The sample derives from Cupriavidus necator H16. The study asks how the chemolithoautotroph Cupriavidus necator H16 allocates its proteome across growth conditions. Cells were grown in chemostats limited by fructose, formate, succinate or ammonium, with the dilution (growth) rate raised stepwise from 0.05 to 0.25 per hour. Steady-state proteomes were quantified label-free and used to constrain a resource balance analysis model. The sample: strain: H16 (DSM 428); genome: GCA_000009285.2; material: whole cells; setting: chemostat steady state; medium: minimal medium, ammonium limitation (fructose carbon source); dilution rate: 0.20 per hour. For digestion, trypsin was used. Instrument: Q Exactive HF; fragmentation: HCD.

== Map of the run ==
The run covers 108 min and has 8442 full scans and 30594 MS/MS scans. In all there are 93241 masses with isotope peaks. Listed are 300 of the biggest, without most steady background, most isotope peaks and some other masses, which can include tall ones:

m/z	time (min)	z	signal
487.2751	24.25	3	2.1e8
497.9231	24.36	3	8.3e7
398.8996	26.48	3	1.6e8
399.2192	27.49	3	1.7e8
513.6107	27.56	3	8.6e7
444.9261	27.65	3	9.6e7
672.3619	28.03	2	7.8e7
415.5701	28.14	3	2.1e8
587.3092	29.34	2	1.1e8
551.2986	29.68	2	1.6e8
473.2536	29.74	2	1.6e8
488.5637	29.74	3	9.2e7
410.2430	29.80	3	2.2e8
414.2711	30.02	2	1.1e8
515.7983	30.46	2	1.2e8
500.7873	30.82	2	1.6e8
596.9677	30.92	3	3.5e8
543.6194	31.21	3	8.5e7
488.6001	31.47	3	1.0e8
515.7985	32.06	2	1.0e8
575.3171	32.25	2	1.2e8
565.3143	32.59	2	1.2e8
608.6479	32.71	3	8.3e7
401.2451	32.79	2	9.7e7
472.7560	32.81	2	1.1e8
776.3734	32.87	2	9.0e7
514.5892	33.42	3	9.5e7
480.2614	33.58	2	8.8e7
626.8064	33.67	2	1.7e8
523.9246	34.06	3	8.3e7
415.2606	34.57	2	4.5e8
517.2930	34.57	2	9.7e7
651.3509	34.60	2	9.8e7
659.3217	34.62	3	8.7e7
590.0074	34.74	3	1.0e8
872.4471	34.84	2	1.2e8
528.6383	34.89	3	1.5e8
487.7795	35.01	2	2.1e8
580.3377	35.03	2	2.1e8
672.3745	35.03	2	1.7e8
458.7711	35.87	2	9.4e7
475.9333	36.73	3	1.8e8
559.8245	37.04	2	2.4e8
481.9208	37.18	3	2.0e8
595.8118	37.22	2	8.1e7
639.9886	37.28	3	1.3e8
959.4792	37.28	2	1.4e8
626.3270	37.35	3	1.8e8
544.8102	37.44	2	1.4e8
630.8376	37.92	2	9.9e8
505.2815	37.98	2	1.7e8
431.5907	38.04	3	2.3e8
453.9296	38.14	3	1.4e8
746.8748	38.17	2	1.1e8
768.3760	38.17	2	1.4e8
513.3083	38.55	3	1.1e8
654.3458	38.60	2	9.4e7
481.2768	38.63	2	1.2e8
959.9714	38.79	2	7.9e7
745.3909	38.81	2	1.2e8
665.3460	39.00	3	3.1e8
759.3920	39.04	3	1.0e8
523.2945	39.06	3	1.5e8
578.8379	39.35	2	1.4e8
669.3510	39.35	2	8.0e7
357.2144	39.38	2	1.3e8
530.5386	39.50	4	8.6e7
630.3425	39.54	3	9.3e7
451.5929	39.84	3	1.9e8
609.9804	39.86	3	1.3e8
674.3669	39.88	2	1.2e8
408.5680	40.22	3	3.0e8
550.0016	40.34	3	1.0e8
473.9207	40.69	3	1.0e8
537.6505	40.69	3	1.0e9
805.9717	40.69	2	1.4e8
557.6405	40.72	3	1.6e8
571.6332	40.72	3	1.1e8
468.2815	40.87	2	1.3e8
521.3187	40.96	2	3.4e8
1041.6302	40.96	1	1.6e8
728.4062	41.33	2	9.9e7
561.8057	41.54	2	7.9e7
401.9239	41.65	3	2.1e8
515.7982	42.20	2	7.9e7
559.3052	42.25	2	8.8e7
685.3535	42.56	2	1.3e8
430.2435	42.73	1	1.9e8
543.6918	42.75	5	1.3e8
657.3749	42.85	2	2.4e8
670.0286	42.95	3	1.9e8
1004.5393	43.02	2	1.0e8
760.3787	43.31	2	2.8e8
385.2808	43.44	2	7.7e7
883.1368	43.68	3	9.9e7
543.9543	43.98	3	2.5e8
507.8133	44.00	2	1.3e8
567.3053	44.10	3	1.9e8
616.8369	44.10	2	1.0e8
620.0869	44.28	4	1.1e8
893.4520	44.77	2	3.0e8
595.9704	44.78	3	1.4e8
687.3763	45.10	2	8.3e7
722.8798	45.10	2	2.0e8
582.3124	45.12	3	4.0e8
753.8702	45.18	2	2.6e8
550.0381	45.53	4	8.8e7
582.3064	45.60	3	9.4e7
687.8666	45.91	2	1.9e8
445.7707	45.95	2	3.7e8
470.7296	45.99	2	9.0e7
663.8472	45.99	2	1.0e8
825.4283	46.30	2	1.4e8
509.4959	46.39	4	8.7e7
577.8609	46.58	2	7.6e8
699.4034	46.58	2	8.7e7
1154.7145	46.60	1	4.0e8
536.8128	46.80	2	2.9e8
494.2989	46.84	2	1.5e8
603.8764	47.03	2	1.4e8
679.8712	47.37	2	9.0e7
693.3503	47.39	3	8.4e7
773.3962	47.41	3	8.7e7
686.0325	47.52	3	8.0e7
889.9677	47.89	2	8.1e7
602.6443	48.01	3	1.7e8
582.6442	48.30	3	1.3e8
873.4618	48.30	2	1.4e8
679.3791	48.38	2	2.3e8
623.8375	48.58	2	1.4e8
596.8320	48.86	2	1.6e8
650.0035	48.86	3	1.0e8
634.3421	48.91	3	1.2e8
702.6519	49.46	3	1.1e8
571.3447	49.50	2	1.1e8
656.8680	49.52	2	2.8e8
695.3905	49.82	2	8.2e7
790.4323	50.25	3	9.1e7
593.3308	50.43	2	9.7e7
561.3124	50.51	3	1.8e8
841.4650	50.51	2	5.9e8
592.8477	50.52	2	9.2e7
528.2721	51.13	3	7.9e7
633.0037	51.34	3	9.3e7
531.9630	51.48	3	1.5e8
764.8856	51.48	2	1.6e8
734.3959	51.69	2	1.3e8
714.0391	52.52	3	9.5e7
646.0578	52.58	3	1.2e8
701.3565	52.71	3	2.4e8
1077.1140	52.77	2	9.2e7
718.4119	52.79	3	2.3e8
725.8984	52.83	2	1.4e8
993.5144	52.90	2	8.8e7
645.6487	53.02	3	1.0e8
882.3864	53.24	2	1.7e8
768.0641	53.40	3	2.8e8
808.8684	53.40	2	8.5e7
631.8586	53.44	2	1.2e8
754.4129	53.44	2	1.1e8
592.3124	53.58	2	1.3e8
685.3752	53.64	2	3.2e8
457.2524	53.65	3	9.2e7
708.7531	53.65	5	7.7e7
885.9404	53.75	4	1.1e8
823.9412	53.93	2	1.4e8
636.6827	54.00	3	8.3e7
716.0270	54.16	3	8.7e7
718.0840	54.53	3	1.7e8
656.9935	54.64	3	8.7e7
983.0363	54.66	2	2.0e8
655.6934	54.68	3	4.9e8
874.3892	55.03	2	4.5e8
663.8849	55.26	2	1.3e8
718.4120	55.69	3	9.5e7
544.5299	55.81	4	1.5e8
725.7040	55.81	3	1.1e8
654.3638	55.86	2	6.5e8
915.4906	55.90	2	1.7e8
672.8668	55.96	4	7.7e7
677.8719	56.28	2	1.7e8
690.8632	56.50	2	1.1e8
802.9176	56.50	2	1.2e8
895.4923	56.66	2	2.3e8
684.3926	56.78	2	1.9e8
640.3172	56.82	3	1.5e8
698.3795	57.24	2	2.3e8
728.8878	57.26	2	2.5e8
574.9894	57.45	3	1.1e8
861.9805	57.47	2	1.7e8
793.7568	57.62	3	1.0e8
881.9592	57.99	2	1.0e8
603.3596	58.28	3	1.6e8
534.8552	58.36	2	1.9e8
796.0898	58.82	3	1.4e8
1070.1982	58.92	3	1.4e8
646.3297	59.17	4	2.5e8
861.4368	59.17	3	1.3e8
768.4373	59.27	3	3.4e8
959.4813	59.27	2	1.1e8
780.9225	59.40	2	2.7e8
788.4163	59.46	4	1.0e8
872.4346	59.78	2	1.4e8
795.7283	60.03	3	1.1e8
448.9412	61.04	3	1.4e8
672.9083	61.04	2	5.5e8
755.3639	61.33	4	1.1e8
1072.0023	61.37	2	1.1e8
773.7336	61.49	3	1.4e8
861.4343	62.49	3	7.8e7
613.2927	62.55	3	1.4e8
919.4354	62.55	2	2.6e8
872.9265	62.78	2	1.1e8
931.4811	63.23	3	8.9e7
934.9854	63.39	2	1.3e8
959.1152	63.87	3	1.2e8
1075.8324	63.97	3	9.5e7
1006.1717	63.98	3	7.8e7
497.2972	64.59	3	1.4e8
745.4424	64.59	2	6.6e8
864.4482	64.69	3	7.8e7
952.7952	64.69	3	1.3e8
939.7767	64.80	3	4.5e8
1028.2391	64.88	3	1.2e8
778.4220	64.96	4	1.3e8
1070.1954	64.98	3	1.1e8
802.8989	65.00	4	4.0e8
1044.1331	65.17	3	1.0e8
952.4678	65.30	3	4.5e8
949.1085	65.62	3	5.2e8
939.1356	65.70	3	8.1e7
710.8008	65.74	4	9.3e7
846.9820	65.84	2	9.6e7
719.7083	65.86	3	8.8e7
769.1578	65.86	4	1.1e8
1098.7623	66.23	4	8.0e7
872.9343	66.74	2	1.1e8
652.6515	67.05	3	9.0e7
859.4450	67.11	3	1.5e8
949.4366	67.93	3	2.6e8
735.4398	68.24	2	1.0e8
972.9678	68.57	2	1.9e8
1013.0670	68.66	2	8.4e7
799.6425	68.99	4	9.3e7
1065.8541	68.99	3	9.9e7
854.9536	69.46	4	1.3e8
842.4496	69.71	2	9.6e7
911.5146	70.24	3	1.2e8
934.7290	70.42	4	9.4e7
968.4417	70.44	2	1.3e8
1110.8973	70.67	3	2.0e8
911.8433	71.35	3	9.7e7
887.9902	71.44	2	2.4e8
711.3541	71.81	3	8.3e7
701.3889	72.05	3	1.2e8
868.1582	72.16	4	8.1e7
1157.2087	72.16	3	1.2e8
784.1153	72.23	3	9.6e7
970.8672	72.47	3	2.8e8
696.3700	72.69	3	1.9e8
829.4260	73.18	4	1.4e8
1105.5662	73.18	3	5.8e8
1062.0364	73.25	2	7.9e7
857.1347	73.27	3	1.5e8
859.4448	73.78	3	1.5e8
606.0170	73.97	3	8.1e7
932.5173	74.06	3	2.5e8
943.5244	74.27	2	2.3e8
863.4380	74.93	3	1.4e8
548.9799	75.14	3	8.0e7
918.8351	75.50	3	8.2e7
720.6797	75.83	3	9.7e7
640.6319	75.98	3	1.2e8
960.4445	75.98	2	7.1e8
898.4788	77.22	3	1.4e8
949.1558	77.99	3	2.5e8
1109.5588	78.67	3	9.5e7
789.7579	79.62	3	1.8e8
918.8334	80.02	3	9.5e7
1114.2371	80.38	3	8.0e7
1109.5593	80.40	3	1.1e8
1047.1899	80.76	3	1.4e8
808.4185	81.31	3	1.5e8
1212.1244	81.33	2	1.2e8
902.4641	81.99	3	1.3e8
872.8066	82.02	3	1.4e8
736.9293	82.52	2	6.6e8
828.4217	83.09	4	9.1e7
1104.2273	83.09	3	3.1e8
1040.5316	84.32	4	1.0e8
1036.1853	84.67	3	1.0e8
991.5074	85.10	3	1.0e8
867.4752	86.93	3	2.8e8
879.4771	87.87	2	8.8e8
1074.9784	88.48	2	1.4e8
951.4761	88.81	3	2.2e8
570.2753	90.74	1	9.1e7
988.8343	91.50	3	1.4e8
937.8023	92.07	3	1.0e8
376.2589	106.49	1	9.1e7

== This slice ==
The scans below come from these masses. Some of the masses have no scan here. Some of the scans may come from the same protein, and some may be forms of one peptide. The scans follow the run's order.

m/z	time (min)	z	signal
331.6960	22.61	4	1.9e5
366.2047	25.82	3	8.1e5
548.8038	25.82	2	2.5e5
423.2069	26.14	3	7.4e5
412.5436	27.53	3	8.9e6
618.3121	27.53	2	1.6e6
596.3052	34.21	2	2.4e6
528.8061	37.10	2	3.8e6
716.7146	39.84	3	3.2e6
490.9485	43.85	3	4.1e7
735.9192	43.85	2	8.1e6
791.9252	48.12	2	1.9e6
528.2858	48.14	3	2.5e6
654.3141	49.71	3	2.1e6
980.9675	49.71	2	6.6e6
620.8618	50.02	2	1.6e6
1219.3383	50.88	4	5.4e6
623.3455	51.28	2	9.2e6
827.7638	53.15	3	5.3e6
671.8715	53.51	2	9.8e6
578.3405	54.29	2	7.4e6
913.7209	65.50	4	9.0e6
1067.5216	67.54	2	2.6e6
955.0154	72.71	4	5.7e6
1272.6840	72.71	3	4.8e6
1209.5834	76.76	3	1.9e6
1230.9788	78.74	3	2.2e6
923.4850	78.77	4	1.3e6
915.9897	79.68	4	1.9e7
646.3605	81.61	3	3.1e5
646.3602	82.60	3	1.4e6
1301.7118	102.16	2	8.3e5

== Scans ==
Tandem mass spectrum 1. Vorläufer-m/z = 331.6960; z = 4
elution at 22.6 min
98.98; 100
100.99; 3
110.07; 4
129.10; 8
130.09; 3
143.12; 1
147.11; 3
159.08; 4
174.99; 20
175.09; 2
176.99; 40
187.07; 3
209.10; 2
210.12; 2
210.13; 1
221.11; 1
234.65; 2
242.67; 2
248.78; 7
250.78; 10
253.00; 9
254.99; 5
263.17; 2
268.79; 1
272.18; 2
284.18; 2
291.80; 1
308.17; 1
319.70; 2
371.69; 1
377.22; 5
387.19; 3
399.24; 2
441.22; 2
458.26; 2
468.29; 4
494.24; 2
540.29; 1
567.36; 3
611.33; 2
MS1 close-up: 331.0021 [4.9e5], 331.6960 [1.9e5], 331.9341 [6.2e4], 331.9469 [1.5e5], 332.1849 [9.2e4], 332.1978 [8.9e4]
Peak assignments:
147.11 → y1
468.29 → y4
234.65 → y4++
567.36 → y5
284.18 → y5++
319.70 → y6++
377.22 → y7++
458.26 → b4
129.10 → y1-H2O
130.09 → y1-NH3
540.29 → y10-NH3++
110.07 → Imm-H
ID: VKETIDAVHAIK (prob. 0.90)
Protein: Protein CbbY, chromosomal (cbbYC, P40119) (or a close relative)

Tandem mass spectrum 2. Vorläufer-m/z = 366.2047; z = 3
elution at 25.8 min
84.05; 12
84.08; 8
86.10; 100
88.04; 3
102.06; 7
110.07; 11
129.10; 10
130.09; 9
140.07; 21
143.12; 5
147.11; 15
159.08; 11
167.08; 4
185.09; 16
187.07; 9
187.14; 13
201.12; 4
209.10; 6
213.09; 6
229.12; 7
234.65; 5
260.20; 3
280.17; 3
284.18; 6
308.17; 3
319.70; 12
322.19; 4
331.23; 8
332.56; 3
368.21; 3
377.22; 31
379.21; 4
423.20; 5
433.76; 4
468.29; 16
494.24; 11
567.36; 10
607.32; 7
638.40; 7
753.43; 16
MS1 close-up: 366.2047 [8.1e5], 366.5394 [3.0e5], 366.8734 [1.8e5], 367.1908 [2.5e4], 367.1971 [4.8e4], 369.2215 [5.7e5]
Compared with scan 1, this peptide measures about 227.16 Da lighter. Shared peaks include that scan's y1, y4, y4++, y5, y5++, y6++ and y7++.
Peak assignments:
147.11 → y1
260.20 → y2
331.23 → y3
468.29 → y4
234.65 → y4++
567.36 → y5
284.18 → y5++
638.40 → y6
319.70 → y6++
753.43 → y7
377.22 → y7++
433.76 → y8++
129.10 → y1-H2O
130.09 → y1-NH3
368.21 → y7-H2O++
213.09 → b2-H2O
102.06 → a1
159.08 → int. DA-CO
187.07 → int. DA
201.12 → int. ID-CO
209.10 → int. HA
229.12 → int. ID
322.19 → int. HAI
379.21 → int. AVHA
423.20 → int. DAVH
84.05 → Imm-E-H2O
84.08 → Imm-K-NH3
86.10 → Imm-L/I
88.04 → Imm-D
110.07 → Imm-H
ID: ETIDAVHAIK (prob. 0.99)
Protein: Protein CbbY, chromosomal (cbbYC, P40119) (or a close relative)

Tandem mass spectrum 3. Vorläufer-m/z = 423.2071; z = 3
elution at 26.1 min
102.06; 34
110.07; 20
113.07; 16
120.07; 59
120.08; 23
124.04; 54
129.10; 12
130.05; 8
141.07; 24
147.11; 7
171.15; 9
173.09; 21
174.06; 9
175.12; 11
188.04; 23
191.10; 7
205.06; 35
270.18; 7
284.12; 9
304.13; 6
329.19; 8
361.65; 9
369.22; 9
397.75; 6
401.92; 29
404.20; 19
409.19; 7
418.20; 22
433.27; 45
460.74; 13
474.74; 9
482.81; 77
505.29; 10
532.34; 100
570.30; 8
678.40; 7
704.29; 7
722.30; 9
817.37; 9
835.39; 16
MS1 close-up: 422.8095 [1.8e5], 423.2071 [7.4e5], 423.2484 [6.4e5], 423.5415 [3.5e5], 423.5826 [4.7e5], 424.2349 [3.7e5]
Peak assignments:
120.07 → y1
191.10 → y2
722.30 → b6
361.65 → b6++
835.39 → b7
418.20 → b7++
474.74 → b8++
102.06 → y1-H2O
173.09 → y2-H2O
704.29 → b6-H2O
817.37 → b7-H2O
409.19 → b7-H2O++
110.07 → Imm-H
ID: AW[+31.9898]HHGTLIEAT (prob. 0.80)
Protein: Protein CbbY, chromosomal (cbbYC, P40119) (or a close relative), if the peptide is right

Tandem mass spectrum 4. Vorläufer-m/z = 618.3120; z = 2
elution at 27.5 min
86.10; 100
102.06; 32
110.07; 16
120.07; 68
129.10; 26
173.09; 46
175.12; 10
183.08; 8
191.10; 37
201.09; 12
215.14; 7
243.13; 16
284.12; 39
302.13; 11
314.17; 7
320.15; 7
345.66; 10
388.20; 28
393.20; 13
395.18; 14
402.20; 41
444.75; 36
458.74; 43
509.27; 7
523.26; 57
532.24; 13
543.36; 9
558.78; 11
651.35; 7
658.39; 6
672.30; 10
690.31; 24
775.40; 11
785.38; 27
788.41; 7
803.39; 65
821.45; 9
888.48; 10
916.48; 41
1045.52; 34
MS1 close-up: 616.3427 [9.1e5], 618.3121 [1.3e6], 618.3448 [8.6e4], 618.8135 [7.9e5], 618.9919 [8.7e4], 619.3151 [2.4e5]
Peak assignments:
120.07 → y1
191.10 → y2
320.15 → y3
395.18 → b3
532.24 → b4
690.31 → b6
345.66 → b6++
803.39 → b7
402.20 → b7++
916.48 → b8
458.74 → b8++
1045.52 → b9
523.26 → b9++
558.78 → b10++
102.06 → y1-H2O
173.09 → y2-H2O
302.13 → y3-H2O
672.30 → b6-H2O
785.38 → b7-H2O
393.20 → b7-H2O++
775.40 → a7
888.48 → a8
183.08 → int. EA-H2O
201.09 → int. EA
215.14 → int. TL
243.13 → int. IE
314.17 → int. IEA
86.10 → Imm-L/I
110.07 → Imm-H
ID: AWHHGTLIEAT (prob. 0.99)
Protein: Protein CbbY, chromosomal (cbbYC, P40119) (or a close relative)

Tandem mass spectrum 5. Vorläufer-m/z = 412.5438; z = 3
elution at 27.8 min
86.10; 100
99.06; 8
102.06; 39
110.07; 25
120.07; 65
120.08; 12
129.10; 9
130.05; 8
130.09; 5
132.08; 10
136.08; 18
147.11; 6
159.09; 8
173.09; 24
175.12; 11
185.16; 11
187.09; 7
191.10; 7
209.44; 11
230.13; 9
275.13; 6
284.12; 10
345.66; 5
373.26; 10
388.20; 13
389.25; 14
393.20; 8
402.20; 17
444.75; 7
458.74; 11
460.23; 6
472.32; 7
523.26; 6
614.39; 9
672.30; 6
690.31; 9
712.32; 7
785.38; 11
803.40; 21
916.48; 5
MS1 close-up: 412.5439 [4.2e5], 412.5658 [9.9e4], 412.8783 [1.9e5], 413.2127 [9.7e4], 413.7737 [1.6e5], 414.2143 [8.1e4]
Same neutral mass as scan 4, in a different charge state and at about the same time. Shared peaks include scan 4's b6++, b7, b7++, b8, b8++, b9++, y1 and y2.
Peak assignments:
120.07 → y1
191.10 → y2
690.31 → b6
345.66 → b6++
803.40 → b7
402.20 → b7++
916.48 → b8
458.74 → b8++
523.26 → b9++
102.06 → y1-H2O
173.09 → y2-H2O
672.30 → b6-H2O
785.38 → b7-H2O
393.20 → b7-H2O++
230.13 → a2
275.13 → int. HH
86.10 → Imm-L/I
110.07 → Imm-H
159.09 → Imm-W
ID: AWHHGTLIEAT (prob. 0.99)
Protein: Protein CbbY, chromosomal (cbbYC, P40119) (or a close relative)

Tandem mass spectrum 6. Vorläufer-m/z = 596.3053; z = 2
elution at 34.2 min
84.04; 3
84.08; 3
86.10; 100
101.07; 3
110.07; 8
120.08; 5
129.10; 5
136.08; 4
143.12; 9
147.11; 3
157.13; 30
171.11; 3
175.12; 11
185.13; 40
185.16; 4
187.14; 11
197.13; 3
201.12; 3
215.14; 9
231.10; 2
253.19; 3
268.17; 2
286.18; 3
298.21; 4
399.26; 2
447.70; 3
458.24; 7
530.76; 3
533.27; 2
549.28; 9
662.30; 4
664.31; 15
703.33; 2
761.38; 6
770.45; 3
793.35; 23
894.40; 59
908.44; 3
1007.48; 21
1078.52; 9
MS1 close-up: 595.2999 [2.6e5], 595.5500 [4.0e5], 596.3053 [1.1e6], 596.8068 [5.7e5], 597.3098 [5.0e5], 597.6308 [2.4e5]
Peak assignments:
175.12 → y1
549.28 → y4
664.31 → y5
793.35 → y6
894.40 → y7
447.70 → y7++
1007.48 → y8
1078.52 → y9
185.13 → b2
298.21 → b3
399.26 → b4
530.76 → y9-H2O++
157.13 → a2
187.14 → int. IT-CO
197.13 → int. IT-H2O
215.14 → int. IT
231.10 → int. TE
268.17 → int. AIT-H2O
286.18 → int. AIT
84.04 → Imm-E-H2O
86.10 → Imm-L/I
ID: LAITEDC[+57.0215]TLR (prob. 0.99)
Protein: MBL fold metallo-hydrolase (H16_B1588, Q0K0U9)

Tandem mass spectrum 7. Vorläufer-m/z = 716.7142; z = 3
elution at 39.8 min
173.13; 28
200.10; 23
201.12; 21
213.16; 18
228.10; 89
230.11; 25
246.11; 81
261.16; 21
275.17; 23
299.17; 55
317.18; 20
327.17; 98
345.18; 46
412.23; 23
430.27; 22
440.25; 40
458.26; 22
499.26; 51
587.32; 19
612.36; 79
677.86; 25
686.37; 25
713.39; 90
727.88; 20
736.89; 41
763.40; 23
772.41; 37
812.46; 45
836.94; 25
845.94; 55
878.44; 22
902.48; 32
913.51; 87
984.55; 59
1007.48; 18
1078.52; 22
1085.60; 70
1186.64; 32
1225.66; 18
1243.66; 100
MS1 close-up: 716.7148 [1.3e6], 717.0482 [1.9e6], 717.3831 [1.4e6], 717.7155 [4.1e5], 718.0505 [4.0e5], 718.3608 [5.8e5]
Peak assignments:
275.17 → y3
412.23 → y4
499.26 → y5
713.39 → y7
812.46 → y8
913.51 → y9
984.55 → y10
1085.60 → y11
1186.64 → y12
1243.66 → y13
686.37 → y14++
736.89 → y15++
772.41 → y16++
845.94 → y17++
902.48 → y18++
246.11 → b3
345.18 → b4
458.26 → b5
1225.66 → y13-H2O
677.86 → y14-NH3++
727.88 → y15-H2O++
763.40 → y16-H2O++
836.94 → y17-H2O++
228.10 → b3-H2O
327.17 → b4-H2O
440.25 → b5-H2O
587.32 → b6-H2O
317.18 → a4
430.27 → a5
173.13 → int. TV-CO
201.12 → int. TV
213.16 → int. VL
230.11 → int. TQ
261.16 → int. LF
ID: SGTVLFATQGTTATVTLSHAGK (prob. 0.99)
Protein: Enoyl-CoA hydratase/isomerase (H16_A2979, Q0K7G6)

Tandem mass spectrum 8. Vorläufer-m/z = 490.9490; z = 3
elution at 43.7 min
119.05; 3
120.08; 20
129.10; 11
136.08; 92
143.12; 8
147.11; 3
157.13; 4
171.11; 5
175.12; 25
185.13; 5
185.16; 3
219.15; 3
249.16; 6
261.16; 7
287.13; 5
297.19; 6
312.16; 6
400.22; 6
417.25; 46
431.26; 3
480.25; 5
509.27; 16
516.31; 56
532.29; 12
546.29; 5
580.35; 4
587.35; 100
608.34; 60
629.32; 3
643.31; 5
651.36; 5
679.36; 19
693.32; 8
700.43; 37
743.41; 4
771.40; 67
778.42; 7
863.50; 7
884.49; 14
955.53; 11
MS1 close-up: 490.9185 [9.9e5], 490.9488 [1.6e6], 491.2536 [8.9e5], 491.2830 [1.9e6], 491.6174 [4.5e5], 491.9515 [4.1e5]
Peak assignments:
175.12 → y1
417.25 → y3
516.31 → y4
587.35 → y5
700.43 → y6
863.50 → y7
297.19 → b3
509.27 → b5
608.34 → b6
771.40 → b7
884.49 → b8
955.53 → b9
287.13 → y2-NH3
400.22 → y3-NH3
580.35 → a6
743.41 → a7
143.12 → int. AV-CO
157.13 → int. LA-CO
171.11 → int. AV
185.13 → int. LA
312.16 → int. PDV
480.25 → int. PAPDV
643.31 → int. PAPDVY
136.08 → Imm-Y
ID: KPAPDVYLAVLER (prob. 0.99)
Protein: Protein CbbY, chromosomal (cbbYC, P40119) (or a close relative)
Likely co-fragmented peptide: DRFLFVM[+15.9949]DAVNK, charge 3, m/z 490.92; its peaks: y1 147.11, y2 261.16, y4 431.26, b4 532.29, y5 546.29, b5 679.36, y6 693.32, b6 778.42

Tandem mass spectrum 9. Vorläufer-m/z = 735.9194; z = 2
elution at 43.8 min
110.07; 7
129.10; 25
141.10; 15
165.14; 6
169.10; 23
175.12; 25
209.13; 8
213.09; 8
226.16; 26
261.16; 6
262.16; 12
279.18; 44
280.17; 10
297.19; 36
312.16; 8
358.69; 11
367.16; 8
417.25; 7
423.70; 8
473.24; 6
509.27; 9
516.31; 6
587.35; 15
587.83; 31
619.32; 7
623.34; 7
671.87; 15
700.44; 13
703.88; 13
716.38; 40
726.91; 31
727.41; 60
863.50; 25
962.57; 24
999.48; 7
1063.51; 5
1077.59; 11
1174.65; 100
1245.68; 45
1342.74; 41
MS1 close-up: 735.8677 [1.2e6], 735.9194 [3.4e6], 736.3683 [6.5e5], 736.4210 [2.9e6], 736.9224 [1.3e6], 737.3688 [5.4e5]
Same neutral mass as scan 8, at another charge and at about the same time. Recurring here: that scan's b3, b5, y1, y3, y4, y5, y6 and y7.
Peak assignments:
175.12 → y1
417.25 → y3
516.31 → y4
587.35 → y5
700.44 → y6
863.50 → y7
962.57 → y8
1077.59 → y9
1174.65 → y10
587.83 → y10++
1245.68 → y11
623.34 → y11++
1342.74 → y12
671.87 → y12++
226.16 → b2
297.19 → b3
509.27 → b5
209.13 → b2-NH3
279.18 → b3-H2O
280.17 → b3-NH3
726.91 → parent-H2O++
727.41 → parent-NH3++
141.10 → int. PA-CO
169.10 → int. PA
213.09 → int. PD
312.16 → int. PDV
ID: KPAPDVYLAVLER (prob. 0.99)
Protein: Protein CbbY, chromosomal (cbbYC, P40119) (or a close relative)

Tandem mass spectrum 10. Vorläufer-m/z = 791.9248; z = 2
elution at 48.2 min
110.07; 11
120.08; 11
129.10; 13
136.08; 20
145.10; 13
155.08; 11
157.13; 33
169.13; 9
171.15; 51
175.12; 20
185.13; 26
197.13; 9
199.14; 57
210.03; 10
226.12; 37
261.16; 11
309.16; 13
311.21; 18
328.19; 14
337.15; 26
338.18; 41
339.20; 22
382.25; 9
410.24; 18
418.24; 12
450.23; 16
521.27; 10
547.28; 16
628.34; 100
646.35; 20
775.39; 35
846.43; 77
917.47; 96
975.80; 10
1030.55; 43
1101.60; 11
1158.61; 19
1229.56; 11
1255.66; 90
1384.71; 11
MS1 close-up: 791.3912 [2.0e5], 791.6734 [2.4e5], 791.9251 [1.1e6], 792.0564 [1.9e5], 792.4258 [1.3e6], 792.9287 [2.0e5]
Peak assignments:
175.12 → y1
418.24 → y4
547.28 → y5
646.35 → y6
775.39 → y7
846.43 → y8
917.47 → y9
1030.55 → y10
1158.61 → y12
1255.66 → y13
628.34 → y13++
1384.71 → y14
199.14 → b2
328.19 → b3
450.23 → y9-H2O++
171.15 → a2
155.08 → int. PG
157.13 → int. AL-CO
185.13 → int. AL
226.12 → int. PGA
339.20 → int. PGAL
410.24 → int. PGALA
ID: VVEPGALAAEVEATAR (prob. 0.99)
Protein: Enoyl-CoA hydratase/isomerase (H16_A2979, Q0K7G6)

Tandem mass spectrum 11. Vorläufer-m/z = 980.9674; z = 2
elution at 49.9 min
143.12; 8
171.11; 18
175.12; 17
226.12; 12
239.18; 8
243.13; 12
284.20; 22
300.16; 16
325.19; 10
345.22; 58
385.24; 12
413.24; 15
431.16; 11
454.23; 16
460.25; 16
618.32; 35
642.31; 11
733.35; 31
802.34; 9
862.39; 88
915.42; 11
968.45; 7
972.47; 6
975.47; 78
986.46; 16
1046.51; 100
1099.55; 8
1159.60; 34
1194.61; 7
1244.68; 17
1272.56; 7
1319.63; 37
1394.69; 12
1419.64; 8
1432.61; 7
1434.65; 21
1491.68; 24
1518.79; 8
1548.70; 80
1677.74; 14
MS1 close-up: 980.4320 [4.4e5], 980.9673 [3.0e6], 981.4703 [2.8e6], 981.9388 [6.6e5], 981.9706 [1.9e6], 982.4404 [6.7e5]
Peak assignments:
175.12 → y1
345.22 → y3
460.25 → y4
618.32 → y6
733.35 → y7
862.39 → y8
975.47 → y9
1046.51 → y10
1159.60 → y11
1319.63 → y12
1434.65 → y13
1491.68 → y14
1548.70 → y15
1677.74 → y16
171.11 → b2
284.20 → b3
413.24 → b4
642.31 → b7
802.34 → b8
915.42 → b9
986.46 → b10
1099.55 → b11
968.45 → b10-H2O
143.12 → a2
385.24 → a4
243.13 → int. LE
300.16 → int. GLE
ID: LGLEGGDC[+57.0215]LAIEDSAN[+0.9840]GLR (prob. 0.99)
Protein: Protein CbbY, chromosomal (cbbYC, P40119)

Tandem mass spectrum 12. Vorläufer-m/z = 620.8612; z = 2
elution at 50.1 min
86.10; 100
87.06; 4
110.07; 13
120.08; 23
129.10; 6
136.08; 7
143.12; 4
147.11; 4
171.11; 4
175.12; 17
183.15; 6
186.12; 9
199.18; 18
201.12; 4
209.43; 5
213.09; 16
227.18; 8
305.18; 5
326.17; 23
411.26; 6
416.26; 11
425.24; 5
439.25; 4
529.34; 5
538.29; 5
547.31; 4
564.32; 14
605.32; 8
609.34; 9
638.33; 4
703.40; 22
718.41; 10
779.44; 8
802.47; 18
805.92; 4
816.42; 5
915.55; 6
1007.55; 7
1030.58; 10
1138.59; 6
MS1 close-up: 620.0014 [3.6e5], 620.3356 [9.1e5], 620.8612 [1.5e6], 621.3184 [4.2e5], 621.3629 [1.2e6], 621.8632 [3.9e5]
Peak assignments:
147.11 → y1
305.18 → y3
547.31 → y5
703.40 → y7
802.47 → y8
915.55 → y9
1030.58 → y10
564.32 → y11++
326.17 → b3
439.25 → b4
129.10 → y1-H2O
186.12 → y2-H2O
183.15 → a2
411.26 → a4
213.09 → int. PD
425.24 → int. PDIV
86.10 → Imm-L/I
ID: LPDIVGVELTGK (prob. 0.99)
Protein: Aconitate hydratase A (acnM, Q937N8)
Likely co-fragmented peptide: ILLNEHMDIGLATVYR, charge 3, m/z 620.00; its peaks: y1 175.12, b2 227.18, y4 538.29, y5 609.34, y7 779.44, y9 1007.55, y10 1138.59

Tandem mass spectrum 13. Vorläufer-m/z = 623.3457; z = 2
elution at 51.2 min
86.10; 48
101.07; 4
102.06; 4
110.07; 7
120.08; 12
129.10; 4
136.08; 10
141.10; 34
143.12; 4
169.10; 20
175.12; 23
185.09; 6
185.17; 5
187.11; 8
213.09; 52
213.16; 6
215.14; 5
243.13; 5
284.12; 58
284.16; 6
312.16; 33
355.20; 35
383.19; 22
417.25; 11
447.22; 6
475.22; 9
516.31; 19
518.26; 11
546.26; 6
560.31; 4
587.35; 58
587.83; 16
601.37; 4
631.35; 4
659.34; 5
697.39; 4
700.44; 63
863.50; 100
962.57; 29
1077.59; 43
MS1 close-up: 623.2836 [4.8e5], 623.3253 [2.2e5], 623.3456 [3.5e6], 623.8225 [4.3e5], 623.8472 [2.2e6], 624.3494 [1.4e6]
Relative to scan 9, the neutral mass is about 225.15 Da lighter. Shared peaks include scan 9's y3, y4, y5, y6, y7, y8, y9 and y10++. Shifted by that mass: scan 9's b5 to 284.12 (b3 here).
Peak assignments:
175.12 → y1
417.25 → y3
516.31 → y4
587.35 → y5
700.44 → y6
863.50 → y7
962.57 → y8
1077.59 → y9
587.83 → y10++
169.10 → b2
284.12 → b3
383.19 → b4
546.26 → b5
659.34 → b6
141.10 → a2
355.20 → a4
518.26 → a5
631.35 → a6
185.09 → int. PD-CO
185.17 → int. VL-CO
213.09 → int. PD
213.16 → int. VL
215.14 → int. LE-CO
243.13 → int. LE
312.16 → int. PDV
475.22 → int. PDVY
86.10 → Imm-L/I
102.06 → Imm-E
136.08 → Imm-Y
ID: APDVYLAVLER (prob. 0.99)
Protein: Protein CbbY, chromosomal (cbbYC, P40119) (or a close relative)

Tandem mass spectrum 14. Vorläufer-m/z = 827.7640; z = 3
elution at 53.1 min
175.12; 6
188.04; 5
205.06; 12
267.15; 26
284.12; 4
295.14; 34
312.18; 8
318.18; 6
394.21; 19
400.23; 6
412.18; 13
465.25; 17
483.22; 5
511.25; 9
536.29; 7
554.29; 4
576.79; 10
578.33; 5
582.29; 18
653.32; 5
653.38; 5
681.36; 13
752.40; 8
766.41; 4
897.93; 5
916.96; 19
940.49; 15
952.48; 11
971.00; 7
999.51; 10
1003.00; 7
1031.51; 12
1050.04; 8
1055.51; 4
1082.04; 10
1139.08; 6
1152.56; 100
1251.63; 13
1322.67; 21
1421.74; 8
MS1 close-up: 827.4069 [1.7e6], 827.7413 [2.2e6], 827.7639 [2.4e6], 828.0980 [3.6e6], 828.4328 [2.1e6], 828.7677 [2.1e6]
Peak assignments:
175.12 → y1
312.18 → y2
940.49 → y8
1055.51 → y9
1152.56 → y10
576.79 → y10++
1251.63 → y11
1322.67 → y12
1421.74 → y13
916.96 → y17++
952.48 → y18++
295.14 → b2
394.21 → b3
465.25 → b4
578.33 → b5
318.18 → y5-H2O++
653.32 → y12-NH3++
267.15 → a2
284.12 → int. PEG
412.18 → int. PEGQ
511.25 → int. PEGQV
582.29 → int. PEGQVA
ID: FFVAIAPEGQVAVPDGTEIVEHR (prob. 0.99)
Protein: MBL fold metallo-hydrolase (H16_B1588, Q0K0U9)

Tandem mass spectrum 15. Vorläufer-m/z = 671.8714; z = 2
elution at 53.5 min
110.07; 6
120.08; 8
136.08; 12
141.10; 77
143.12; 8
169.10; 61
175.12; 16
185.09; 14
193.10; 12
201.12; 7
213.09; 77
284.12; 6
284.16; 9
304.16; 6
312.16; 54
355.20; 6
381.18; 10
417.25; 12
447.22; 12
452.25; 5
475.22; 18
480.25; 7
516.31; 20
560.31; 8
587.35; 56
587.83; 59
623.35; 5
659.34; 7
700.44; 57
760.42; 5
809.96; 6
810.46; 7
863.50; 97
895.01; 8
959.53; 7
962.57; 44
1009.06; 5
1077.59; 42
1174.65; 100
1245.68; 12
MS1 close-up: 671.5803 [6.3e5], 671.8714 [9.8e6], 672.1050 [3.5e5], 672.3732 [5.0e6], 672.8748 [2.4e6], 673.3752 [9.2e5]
Relative to scan 13, the neutral mass is about 97.05 Da heavier. The peaks in common include scan 13's y3, y4, y5, y6, y7, y8, y9 and y10++. Shifted by that mass: that scan's b3 to 381.18 (b4 here), b4 to 480.25 (b5 here).
Peak assignments:
175.12 → y1
304.16 → y2
417.25 → y3
516.31 → y4
587.35 → y5
700.44 → y6
863.50 → y7
962.57 → y8
1077.59 → y9
1174.65 → y10
587.83 → y10++
1245.68 → y11
623.35 → y11++
169.10 → b2
381.18 → b4
480.25 → b5
141.10 → a2
452.25 → a5
185.09 → int. PD-CO
213.09 → int. PD
284.12 → int. APD
312.16 → int. PDV
475.22 → int. PDVY
659.34 → int. PDVYLA
136.08 → Imm-Y
ID: PAPDVYLAVLER (prob. 0.99)
Protein: Protein CbbY, chromosomal (cbbYC, P40119) (or a close relative)

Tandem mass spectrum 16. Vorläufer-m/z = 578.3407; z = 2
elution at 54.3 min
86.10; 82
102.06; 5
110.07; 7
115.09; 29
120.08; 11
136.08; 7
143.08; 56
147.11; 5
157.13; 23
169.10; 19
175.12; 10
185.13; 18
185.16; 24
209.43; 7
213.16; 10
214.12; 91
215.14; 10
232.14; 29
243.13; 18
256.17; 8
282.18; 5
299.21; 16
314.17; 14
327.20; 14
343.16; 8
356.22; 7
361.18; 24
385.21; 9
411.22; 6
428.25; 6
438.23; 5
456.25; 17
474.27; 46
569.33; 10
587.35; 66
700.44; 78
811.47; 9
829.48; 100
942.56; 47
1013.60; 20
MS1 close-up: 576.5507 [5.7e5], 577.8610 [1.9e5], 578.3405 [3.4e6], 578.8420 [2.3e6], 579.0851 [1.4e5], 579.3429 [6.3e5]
Peak assignments:
175.12 → y1
232.14 → y2
361.18 → y3
474.27 → y4
587.35 → y5
700.44 → y6
829.48 → y7
942.56 → y8
1013.60 → y9
143.08 → b2
214.12 → b3
327.20 → b4
456.25 → b5
569.33 → b6
811.47 → y7-H2O
438.23 → b5-H2O
115.09 → a2
299.21 → a4
428.25 → a5
157.13 → int. AL-CO
185.13 → int. AL
215.14 → int. LE-CO
243.13 → int. LE
256.17 → int. AAL
314.17 → int. ALE
356.22 → int. LEI
385.21 → int. AALE
86.10 → Imm-L/I
102.06 → Imm-E
ID: AAALEILLEGR (prob. 0.99)
Protein: Enoyl-CoA hydratase/isomerase (H16_A2979, Q0K7G6)

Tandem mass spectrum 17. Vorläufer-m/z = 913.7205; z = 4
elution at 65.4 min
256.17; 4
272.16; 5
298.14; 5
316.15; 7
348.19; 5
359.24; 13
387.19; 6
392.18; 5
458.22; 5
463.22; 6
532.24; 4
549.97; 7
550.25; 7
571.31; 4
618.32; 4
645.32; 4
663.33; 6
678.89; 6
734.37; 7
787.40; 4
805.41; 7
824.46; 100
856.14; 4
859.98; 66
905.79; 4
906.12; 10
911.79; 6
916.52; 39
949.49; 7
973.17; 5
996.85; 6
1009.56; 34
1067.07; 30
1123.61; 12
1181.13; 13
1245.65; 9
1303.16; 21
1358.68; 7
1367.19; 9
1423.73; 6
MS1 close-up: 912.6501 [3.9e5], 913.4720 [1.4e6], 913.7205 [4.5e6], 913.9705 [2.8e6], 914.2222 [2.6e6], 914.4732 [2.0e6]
Peak assignments:
359.24 → y3
678.89 → y12++
824.46 → y15++
549.97 → y15+++
859.98 → y16++
916.52 → y17++
1009.56 → y18++
1067.07 → y19++
1123.61 → y20++
1181.13 → y21++
1245.65 → y22++
1303.16 → y23++
1367.19 → y24++
911.79 → y24+++
1423.73 → y25++
949.49 → y25+++
973.17 → y26+++
996.85 → y27+++
348.19 → b3
463.22 → b4
550.25 → b5
663.33 → b6
734.37 → b7
805.41 → b8
1358.68 → y24-NH3++
532.24 → b5-H2O
645.32 → b6-H2O
787.40 → b8-H2O
256.17 → int. LAA
272.16 → int. SLA
298.14 → int. LDS-H2O
316.15 → int. LDS
387.19 → int. DSLA
392.18 → int. YLD
ID: AYLDSLAALQDEDLDWLAPGHGFLIARPQDAIR with an M+1 precursor (prob. 0.99)
Protein: MBL fold metallo-hydrolase (H16_B1588, Q0K0U9)

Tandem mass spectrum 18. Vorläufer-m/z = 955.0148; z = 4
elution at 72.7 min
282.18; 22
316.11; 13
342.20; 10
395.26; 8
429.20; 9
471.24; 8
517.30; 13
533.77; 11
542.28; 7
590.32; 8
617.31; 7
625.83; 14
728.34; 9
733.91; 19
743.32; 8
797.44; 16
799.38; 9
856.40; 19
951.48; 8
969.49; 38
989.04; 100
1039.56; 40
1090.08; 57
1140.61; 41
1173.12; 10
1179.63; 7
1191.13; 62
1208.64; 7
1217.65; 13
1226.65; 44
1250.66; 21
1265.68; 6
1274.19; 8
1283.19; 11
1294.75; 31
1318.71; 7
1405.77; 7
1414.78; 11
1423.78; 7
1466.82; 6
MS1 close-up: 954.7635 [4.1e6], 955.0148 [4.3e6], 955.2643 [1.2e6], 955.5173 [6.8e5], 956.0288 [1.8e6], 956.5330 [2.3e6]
Peak assignments:
517.30 → y3
1466.82 → y13
733.91 → y13++
989.04 → y18++
1039.56 → y19++
1090.08 → y20++
1140.61 → y21++
1191.13 → y22++
1226.65 → y23++
1283.19 → y24++
1318.71 → y25++
1423.78 → y27++
342.20 → b3
471.24 → b4
542.28 → b5
728.34 → b7
799.38 → b8
856.40 → b9
969.49 → b10
1179.63 → b12
1250.66 → b13
1265.68 → y11-NH3
1217.65 → y23-H2O++
1274.19 → y24-H2O++
1414.78 → y27-H2O++
951.48 → b10-H2O
282.18 → int. PLA
316.11 → int. DEA
395.26 → int. LPLA
429.20 → int. IDEA
ID: LIDEAGEAGLPLAIATTTTPANLDALLQAPLGADWRR with an M+2 precursor (prob. 0.90)
Protein: Protein CbbY, chromosomal (cbbYC, P40119)

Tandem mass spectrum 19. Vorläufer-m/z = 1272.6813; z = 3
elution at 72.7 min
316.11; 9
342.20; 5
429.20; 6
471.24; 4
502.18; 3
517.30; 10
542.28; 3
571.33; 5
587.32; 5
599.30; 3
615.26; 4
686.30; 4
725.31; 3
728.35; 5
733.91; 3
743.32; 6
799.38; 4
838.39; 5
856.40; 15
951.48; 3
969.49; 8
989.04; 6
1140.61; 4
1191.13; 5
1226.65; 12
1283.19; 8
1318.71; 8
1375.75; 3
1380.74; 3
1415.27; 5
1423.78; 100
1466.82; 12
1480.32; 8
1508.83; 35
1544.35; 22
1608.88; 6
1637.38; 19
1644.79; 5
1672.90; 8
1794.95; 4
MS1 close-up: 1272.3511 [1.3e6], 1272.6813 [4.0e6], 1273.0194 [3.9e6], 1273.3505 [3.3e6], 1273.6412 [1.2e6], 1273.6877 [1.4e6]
Peak assignments:
517.30 → y3
1466.82 → y13
733.91 → y13++
989.04 → y18++
1140.61 → y21++
1191.13 → y22++
1226.65 → y23++
1283.19 → y24++
1318.71 → y25++
1423.78 → y27++
1480.32 → y28++
1508.83 → y29++
1544.35 → y30++
1608.88 → y31++
1637.38 → y32++
1672.90 → y33++
1794.95 → y35++
342.20 → b3
471.24 → b4
542.28 → b5
599.30 → b6
728.35 → b7
799.38 → b8
856.40 → b9
969.49 → b10
1415.27 → y27-NH3++
838.39 → b9-H2O
951.48 → b10-H2O
316.11 → int. DEA
429.20 → int. IDEA
ID: LIDEAGEAGLPLAIATTTTPANLDALLQAPLGADWRR with an M+1 precursor (prob. 0.90)
Protein: Protein CbbY, chromosomal (cbbYC, P40119)

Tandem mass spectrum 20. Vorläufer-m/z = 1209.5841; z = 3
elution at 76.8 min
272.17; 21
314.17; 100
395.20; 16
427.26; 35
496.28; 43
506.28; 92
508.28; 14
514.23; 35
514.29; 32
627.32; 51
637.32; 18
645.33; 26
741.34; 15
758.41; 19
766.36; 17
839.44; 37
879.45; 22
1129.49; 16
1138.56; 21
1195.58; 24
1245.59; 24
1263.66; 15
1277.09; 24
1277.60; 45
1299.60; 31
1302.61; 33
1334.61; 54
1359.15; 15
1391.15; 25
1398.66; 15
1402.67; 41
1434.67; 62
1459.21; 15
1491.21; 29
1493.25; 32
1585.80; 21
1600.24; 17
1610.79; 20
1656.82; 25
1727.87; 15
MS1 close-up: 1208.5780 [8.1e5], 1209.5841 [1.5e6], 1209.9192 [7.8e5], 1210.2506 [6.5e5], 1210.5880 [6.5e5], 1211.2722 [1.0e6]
Peak assignments: none made
ID: unidentified

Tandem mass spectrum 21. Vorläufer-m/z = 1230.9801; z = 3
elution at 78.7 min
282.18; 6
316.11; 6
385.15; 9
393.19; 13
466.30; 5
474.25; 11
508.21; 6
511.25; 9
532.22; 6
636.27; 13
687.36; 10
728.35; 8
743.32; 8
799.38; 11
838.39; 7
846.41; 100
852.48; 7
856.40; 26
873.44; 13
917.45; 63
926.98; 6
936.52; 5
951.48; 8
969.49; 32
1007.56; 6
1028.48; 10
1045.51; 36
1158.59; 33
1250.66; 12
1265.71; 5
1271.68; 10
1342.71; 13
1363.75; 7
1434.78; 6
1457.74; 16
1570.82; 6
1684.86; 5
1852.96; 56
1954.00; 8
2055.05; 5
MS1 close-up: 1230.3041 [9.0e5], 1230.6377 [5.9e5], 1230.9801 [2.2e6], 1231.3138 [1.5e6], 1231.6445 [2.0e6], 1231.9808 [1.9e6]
Peak assignments:
393.19 → y2
508.21 → y3
636.27 → y5
846.41 → y7
917.45 → y8
1045.51 → y9
1158.59 → y10
1271.68 → y11
1342.71 → y12
1457.74 → y13
1570.82 → y14
1684.86 → y15
1852.96 → y17
926.98 → y17++
1954.00 → y18
2055.05 → y19
728.35 → b7
799.38 → b8
856.40 → b9
969.49 → b10
1250.66 → b13
1363.75 → b14
1434.78 → b15
1028.48 → y9-NH3
838.39 → b9-H2O
951.48 → b10-H2O
282.18 → int. PLA
316.11 → int. DEA
466.30 → int. PLAIA
511.25 → int. PANLD
ID: LIDEAGEAGLPLAIATTTTPANLDALLQAPLGADW[+31.9898]R (prob. 0.90)
Protein: Protein CbbY, chromosomal (cbbYC, P40119)

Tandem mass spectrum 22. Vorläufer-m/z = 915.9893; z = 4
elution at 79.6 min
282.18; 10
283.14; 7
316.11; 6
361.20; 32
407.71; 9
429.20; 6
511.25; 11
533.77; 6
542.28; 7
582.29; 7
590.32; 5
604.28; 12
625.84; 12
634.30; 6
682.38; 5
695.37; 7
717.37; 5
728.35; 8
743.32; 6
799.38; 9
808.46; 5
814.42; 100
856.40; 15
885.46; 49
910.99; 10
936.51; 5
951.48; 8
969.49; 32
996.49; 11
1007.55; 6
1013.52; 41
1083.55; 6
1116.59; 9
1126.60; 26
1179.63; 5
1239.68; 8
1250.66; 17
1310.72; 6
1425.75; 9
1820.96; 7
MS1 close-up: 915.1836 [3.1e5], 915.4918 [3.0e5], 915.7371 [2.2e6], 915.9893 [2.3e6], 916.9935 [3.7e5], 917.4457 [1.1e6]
Peak assignments:
361.20 → y2
604.28 → y5
717.37 → y6
814.42 → y7
407.71 → y7++
885.46 → y8
1013.52 → y9
1126.60 → y10
1239.68 → y11
1310.72 → y12
1425.75 → y13
1820.96 → y17
910.99 → y17++
542.28 → b5
728.35 → b7
799.38 → b8
856.40 → b9
969.49 → b10
1179.63 → b12
1250.66 → b13
996.49 → y9-NH3
951.48 → b10-H2O
282.18 → int. PLA
283.14 → int. PAN
316.11 → int. DEA
429.20 → int. IDEA
511.25 → int. PANLD
582.29 → int. PANLDA
ID: LIDEAGEAGLPLAIATTTTPANLDALLQAPLGADWR with an M+2 precursor (prob. 0.99)
Protein: Protein CbbY, chromosomal (cbbYC, P40119)

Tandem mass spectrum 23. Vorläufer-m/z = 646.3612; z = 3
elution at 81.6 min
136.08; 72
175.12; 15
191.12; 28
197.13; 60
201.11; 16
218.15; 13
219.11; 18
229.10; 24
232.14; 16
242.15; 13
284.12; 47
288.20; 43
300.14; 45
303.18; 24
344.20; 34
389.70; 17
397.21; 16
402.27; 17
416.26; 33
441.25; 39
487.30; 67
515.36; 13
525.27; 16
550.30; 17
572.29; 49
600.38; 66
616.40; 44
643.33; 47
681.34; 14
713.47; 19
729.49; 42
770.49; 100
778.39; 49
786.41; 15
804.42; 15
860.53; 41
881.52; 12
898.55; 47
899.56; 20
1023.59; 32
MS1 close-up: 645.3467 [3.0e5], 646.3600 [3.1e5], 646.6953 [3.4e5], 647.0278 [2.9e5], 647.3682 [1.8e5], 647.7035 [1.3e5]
Peak assignments:
175.12 → y1
232.14 → y2
303.18 → y3
416.26 → y4
487.30 → y5
600.38 → y6
713.47 → y7
770.49 → y8
898.55 → y9
197.13 → b2
344.20 → b3
441.25 → b4
572.29 → b5
643.33 → b6
881.52 → y9-NH3
201.11 → int. PM-CO
229.10 → int. PM
242.15 → int. LQ
284.12 → int. PGE
300.14 → int. PMA
397.21 → int. PGEL
525.27 → int. PGELQ
ID: [+26.0157]-LGFPMAPGELQGLLALAGR (prob. 0.90)
Protein: Enoyl-CoA hydratase/isomerase (H16_A2979, Q0K7G6)

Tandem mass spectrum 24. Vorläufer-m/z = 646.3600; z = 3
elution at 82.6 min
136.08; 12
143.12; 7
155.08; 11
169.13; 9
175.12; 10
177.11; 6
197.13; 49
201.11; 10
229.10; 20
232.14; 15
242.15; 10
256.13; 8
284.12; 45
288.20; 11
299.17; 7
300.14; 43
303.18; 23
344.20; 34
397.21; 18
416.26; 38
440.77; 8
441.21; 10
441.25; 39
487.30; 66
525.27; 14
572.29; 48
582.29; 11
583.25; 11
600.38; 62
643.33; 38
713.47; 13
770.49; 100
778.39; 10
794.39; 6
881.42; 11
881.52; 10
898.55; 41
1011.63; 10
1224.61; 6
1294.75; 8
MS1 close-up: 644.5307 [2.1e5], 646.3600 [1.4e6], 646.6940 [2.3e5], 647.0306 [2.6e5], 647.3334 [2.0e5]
The same precursor as scan 23. Shared peaks include that scan's y2, y3, y4, y5, y6, y7, y8 and y9.
Peak assignments:
175.12 → y1
232.14 → y2
303.18 → y3
416.26 → y4
487.30 → y5
600.38 → y6
713.47 → y7
770.49 → y8
898.55 → y9
1011.63 → y10
1294.75 → y13
197.13 → b2
344.20 → b3
441.25 → b4
572.29 → b5
643.33 → b6
1224.61 → b12
881.52 → y9-NH3
169.13 → a2
155.08 → int. PG
201.11 → int. PM-CO
229.10 → int. PM
242.15 → int. LQ
284.12 → int. PGE
299.17 → int. LQG
300.14 → int. PMA
397.21 → int. PGEL
525.27 → int. PGELQ
582.29 → int. PGELQG
583.25 → int. PMAPGE
ID: [+26.0157]-LGFPMAPGELQGLLALAGR (prob. 0.90)
Protein: Enoyl-CoA hydratase/isomerase (H16_A2979, Q0K7G6)

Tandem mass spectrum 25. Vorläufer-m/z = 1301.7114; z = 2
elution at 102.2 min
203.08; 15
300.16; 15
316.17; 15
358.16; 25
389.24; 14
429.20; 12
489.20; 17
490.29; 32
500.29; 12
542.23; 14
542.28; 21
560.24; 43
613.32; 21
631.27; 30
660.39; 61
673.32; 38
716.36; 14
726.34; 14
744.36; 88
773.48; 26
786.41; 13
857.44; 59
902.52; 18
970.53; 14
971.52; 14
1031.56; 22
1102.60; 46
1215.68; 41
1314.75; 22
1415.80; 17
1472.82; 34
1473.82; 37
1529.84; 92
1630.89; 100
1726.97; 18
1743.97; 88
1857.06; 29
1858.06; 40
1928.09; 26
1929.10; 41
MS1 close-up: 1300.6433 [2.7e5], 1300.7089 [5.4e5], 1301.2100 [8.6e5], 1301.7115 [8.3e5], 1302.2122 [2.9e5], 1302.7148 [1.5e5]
Peak assignments: none made
ID: no confident match
Part of the spectrum fits: AMLEDIAILTGGTVIAEEIGLTLEK, charge 2, m/z 1300.71; its peaks: b2 203.08, b3 316.17, y3 389.24, y4 490.29, b5 560.24, y6 660.39, b6 673.32, b7 744.36, y7 773.48, b8 857.44, y8 902.52, b9 970.53, y9 1031.56, y10 1102.60, y11 1215.68, y12 1314.75, y13 1415.80, y14 1472.82, y15 1529.84, y16 1630.89, y17 1743.97, y18 1857.06, y19 1928.09

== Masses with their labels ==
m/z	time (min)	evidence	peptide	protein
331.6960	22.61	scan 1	VKETIDAVHAIK	cbbYC (or a close relative)
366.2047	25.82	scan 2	ETIDAVHAIK	cbbYC (or a close relative)
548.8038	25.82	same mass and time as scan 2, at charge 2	ETIDAVHAIK	cbbYC (or a close relative)
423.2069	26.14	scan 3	AW[+31.9898]HHGTLIEAT (uncertain)	cbbYC (or a close relative), if the peptide is right
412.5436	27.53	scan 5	AWHHGTLIEAT	cbbYC (or a close relative)
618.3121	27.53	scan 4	AWHHGTLIEAT	cbbYC (or a close relative)
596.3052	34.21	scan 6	LAITEDC[+57.0215]TLR	MBL fold metallo-hydrolase (Q0K0U9)
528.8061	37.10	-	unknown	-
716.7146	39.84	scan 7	SGTVLFATQGTTATVTLSHAGK	Enoyl-CoA hydratase/isomerase (Q0K7G6)
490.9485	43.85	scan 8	KPAPDVYLAVLER	cbbYC (or a close relative)
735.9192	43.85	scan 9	KPAPDVYLAVLER	cbbYC (or a close relative)
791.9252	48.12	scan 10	VVEPGALAAEVEATAR	Enoyl-CoA hydratase/isomerase (Q0K7G6)
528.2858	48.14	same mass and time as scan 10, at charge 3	VVEPGALAAEVEATAR	Enoyl-CoA hydratase/isomerase (Q0K7G6)
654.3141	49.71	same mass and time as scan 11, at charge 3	LGLEGGDC[+57.0215]LAIEDSAN[+0.9840]GLR	cbbYC
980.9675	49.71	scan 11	LGLEGGDC[+57.0215]LAIEDSAN[+0.9840]GLR	cbbYC
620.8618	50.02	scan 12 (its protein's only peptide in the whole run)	LPDIVGVELTGK	acnM (rests on one peptide)
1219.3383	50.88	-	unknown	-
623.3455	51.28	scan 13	APDVYLAVLER	cbbYC (or a close relative)
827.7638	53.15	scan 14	FFVAIAPEGQVAVPDGTEIVEHR	MBL fold metallo-hydrolase (Q0K0U9)
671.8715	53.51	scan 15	PAPDVYLAVLER	cbbYC (or a close relative)
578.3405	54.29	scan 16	AAALEILLEGR	Enoyl-CoA hydratase/isomerase (Q0K7G6)
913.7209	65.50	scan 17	AYLDSLAALQDEDLDWLAPGHGFLIARPQDAIR with an M+1 precursor	MBL fold metallo-hydrolase (Q0K0U9)
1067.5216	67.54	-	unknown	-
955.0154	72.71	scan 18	LIDEAGEAGLPLAIATTTTPANLDALLQAPLGADWRR with an M+2 precursor	cbbYC
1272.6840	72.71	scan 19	LIDEAGEAGLPLAIATTTTPANLDALLQAPLGADWRR with an M+1 precursor	cbbYC
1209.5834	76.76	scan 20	unknown	-
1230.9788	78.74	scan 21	LIDEAGEAGLPLAIATTTTPANLDALLQAPLGADW[+31.9898]R	cbbYC
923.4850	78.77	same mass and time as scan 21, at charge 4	LIDEAGEAGLPLAIATTTTPANLDALLQAPLGADW[+31.9898]R	cbbYC
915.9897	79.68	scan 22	LIDEAGEAGLPLAIATTTTPANLDALLQAPLGADWR with an M+2 precursor	cbbYC
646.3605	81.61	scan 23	[+26.0157]-LGFPMAPGELQGLLALAGR	Enoyl-CoA hydratase/isomerase (Q0K7G6)
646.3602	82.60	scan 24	[+26.0157]-LGFPMAPGELQGLLALAGR	Enoyl-CoA hydratase/isomerase (Q0K7G6)
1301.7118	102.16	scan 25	unknown	-

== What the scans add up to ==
- Scans 1, 2, 4, 5, 8, 9, 11, 13, 15, 18, 19, 21 and 22: 9 peptides of Protein CbbY, chromosomal (cbbYC, P40119). These scans cover residues 71-82, 104-140, 155-186 and 244-254 of its 254 residues. 6 of the peptides could also come from a close relative. Scan 3 may belong here too.
- Scans 6, 14 and 17: 3 peptides of MBL fold metallo-hydrolase (H16_B1588, Q0K0U9). These scans cover residues 177-199, 406-415 and 460-492 of its 565 residues.
- Scans 7, 10, 16, 23 and 24: 4 peptides of Enoyl-CoA hydratase/isomerase (H16_A2979, Q0K7G6). These scans cover residues 2-23, 138-167 and 183-198 of its 260 residues.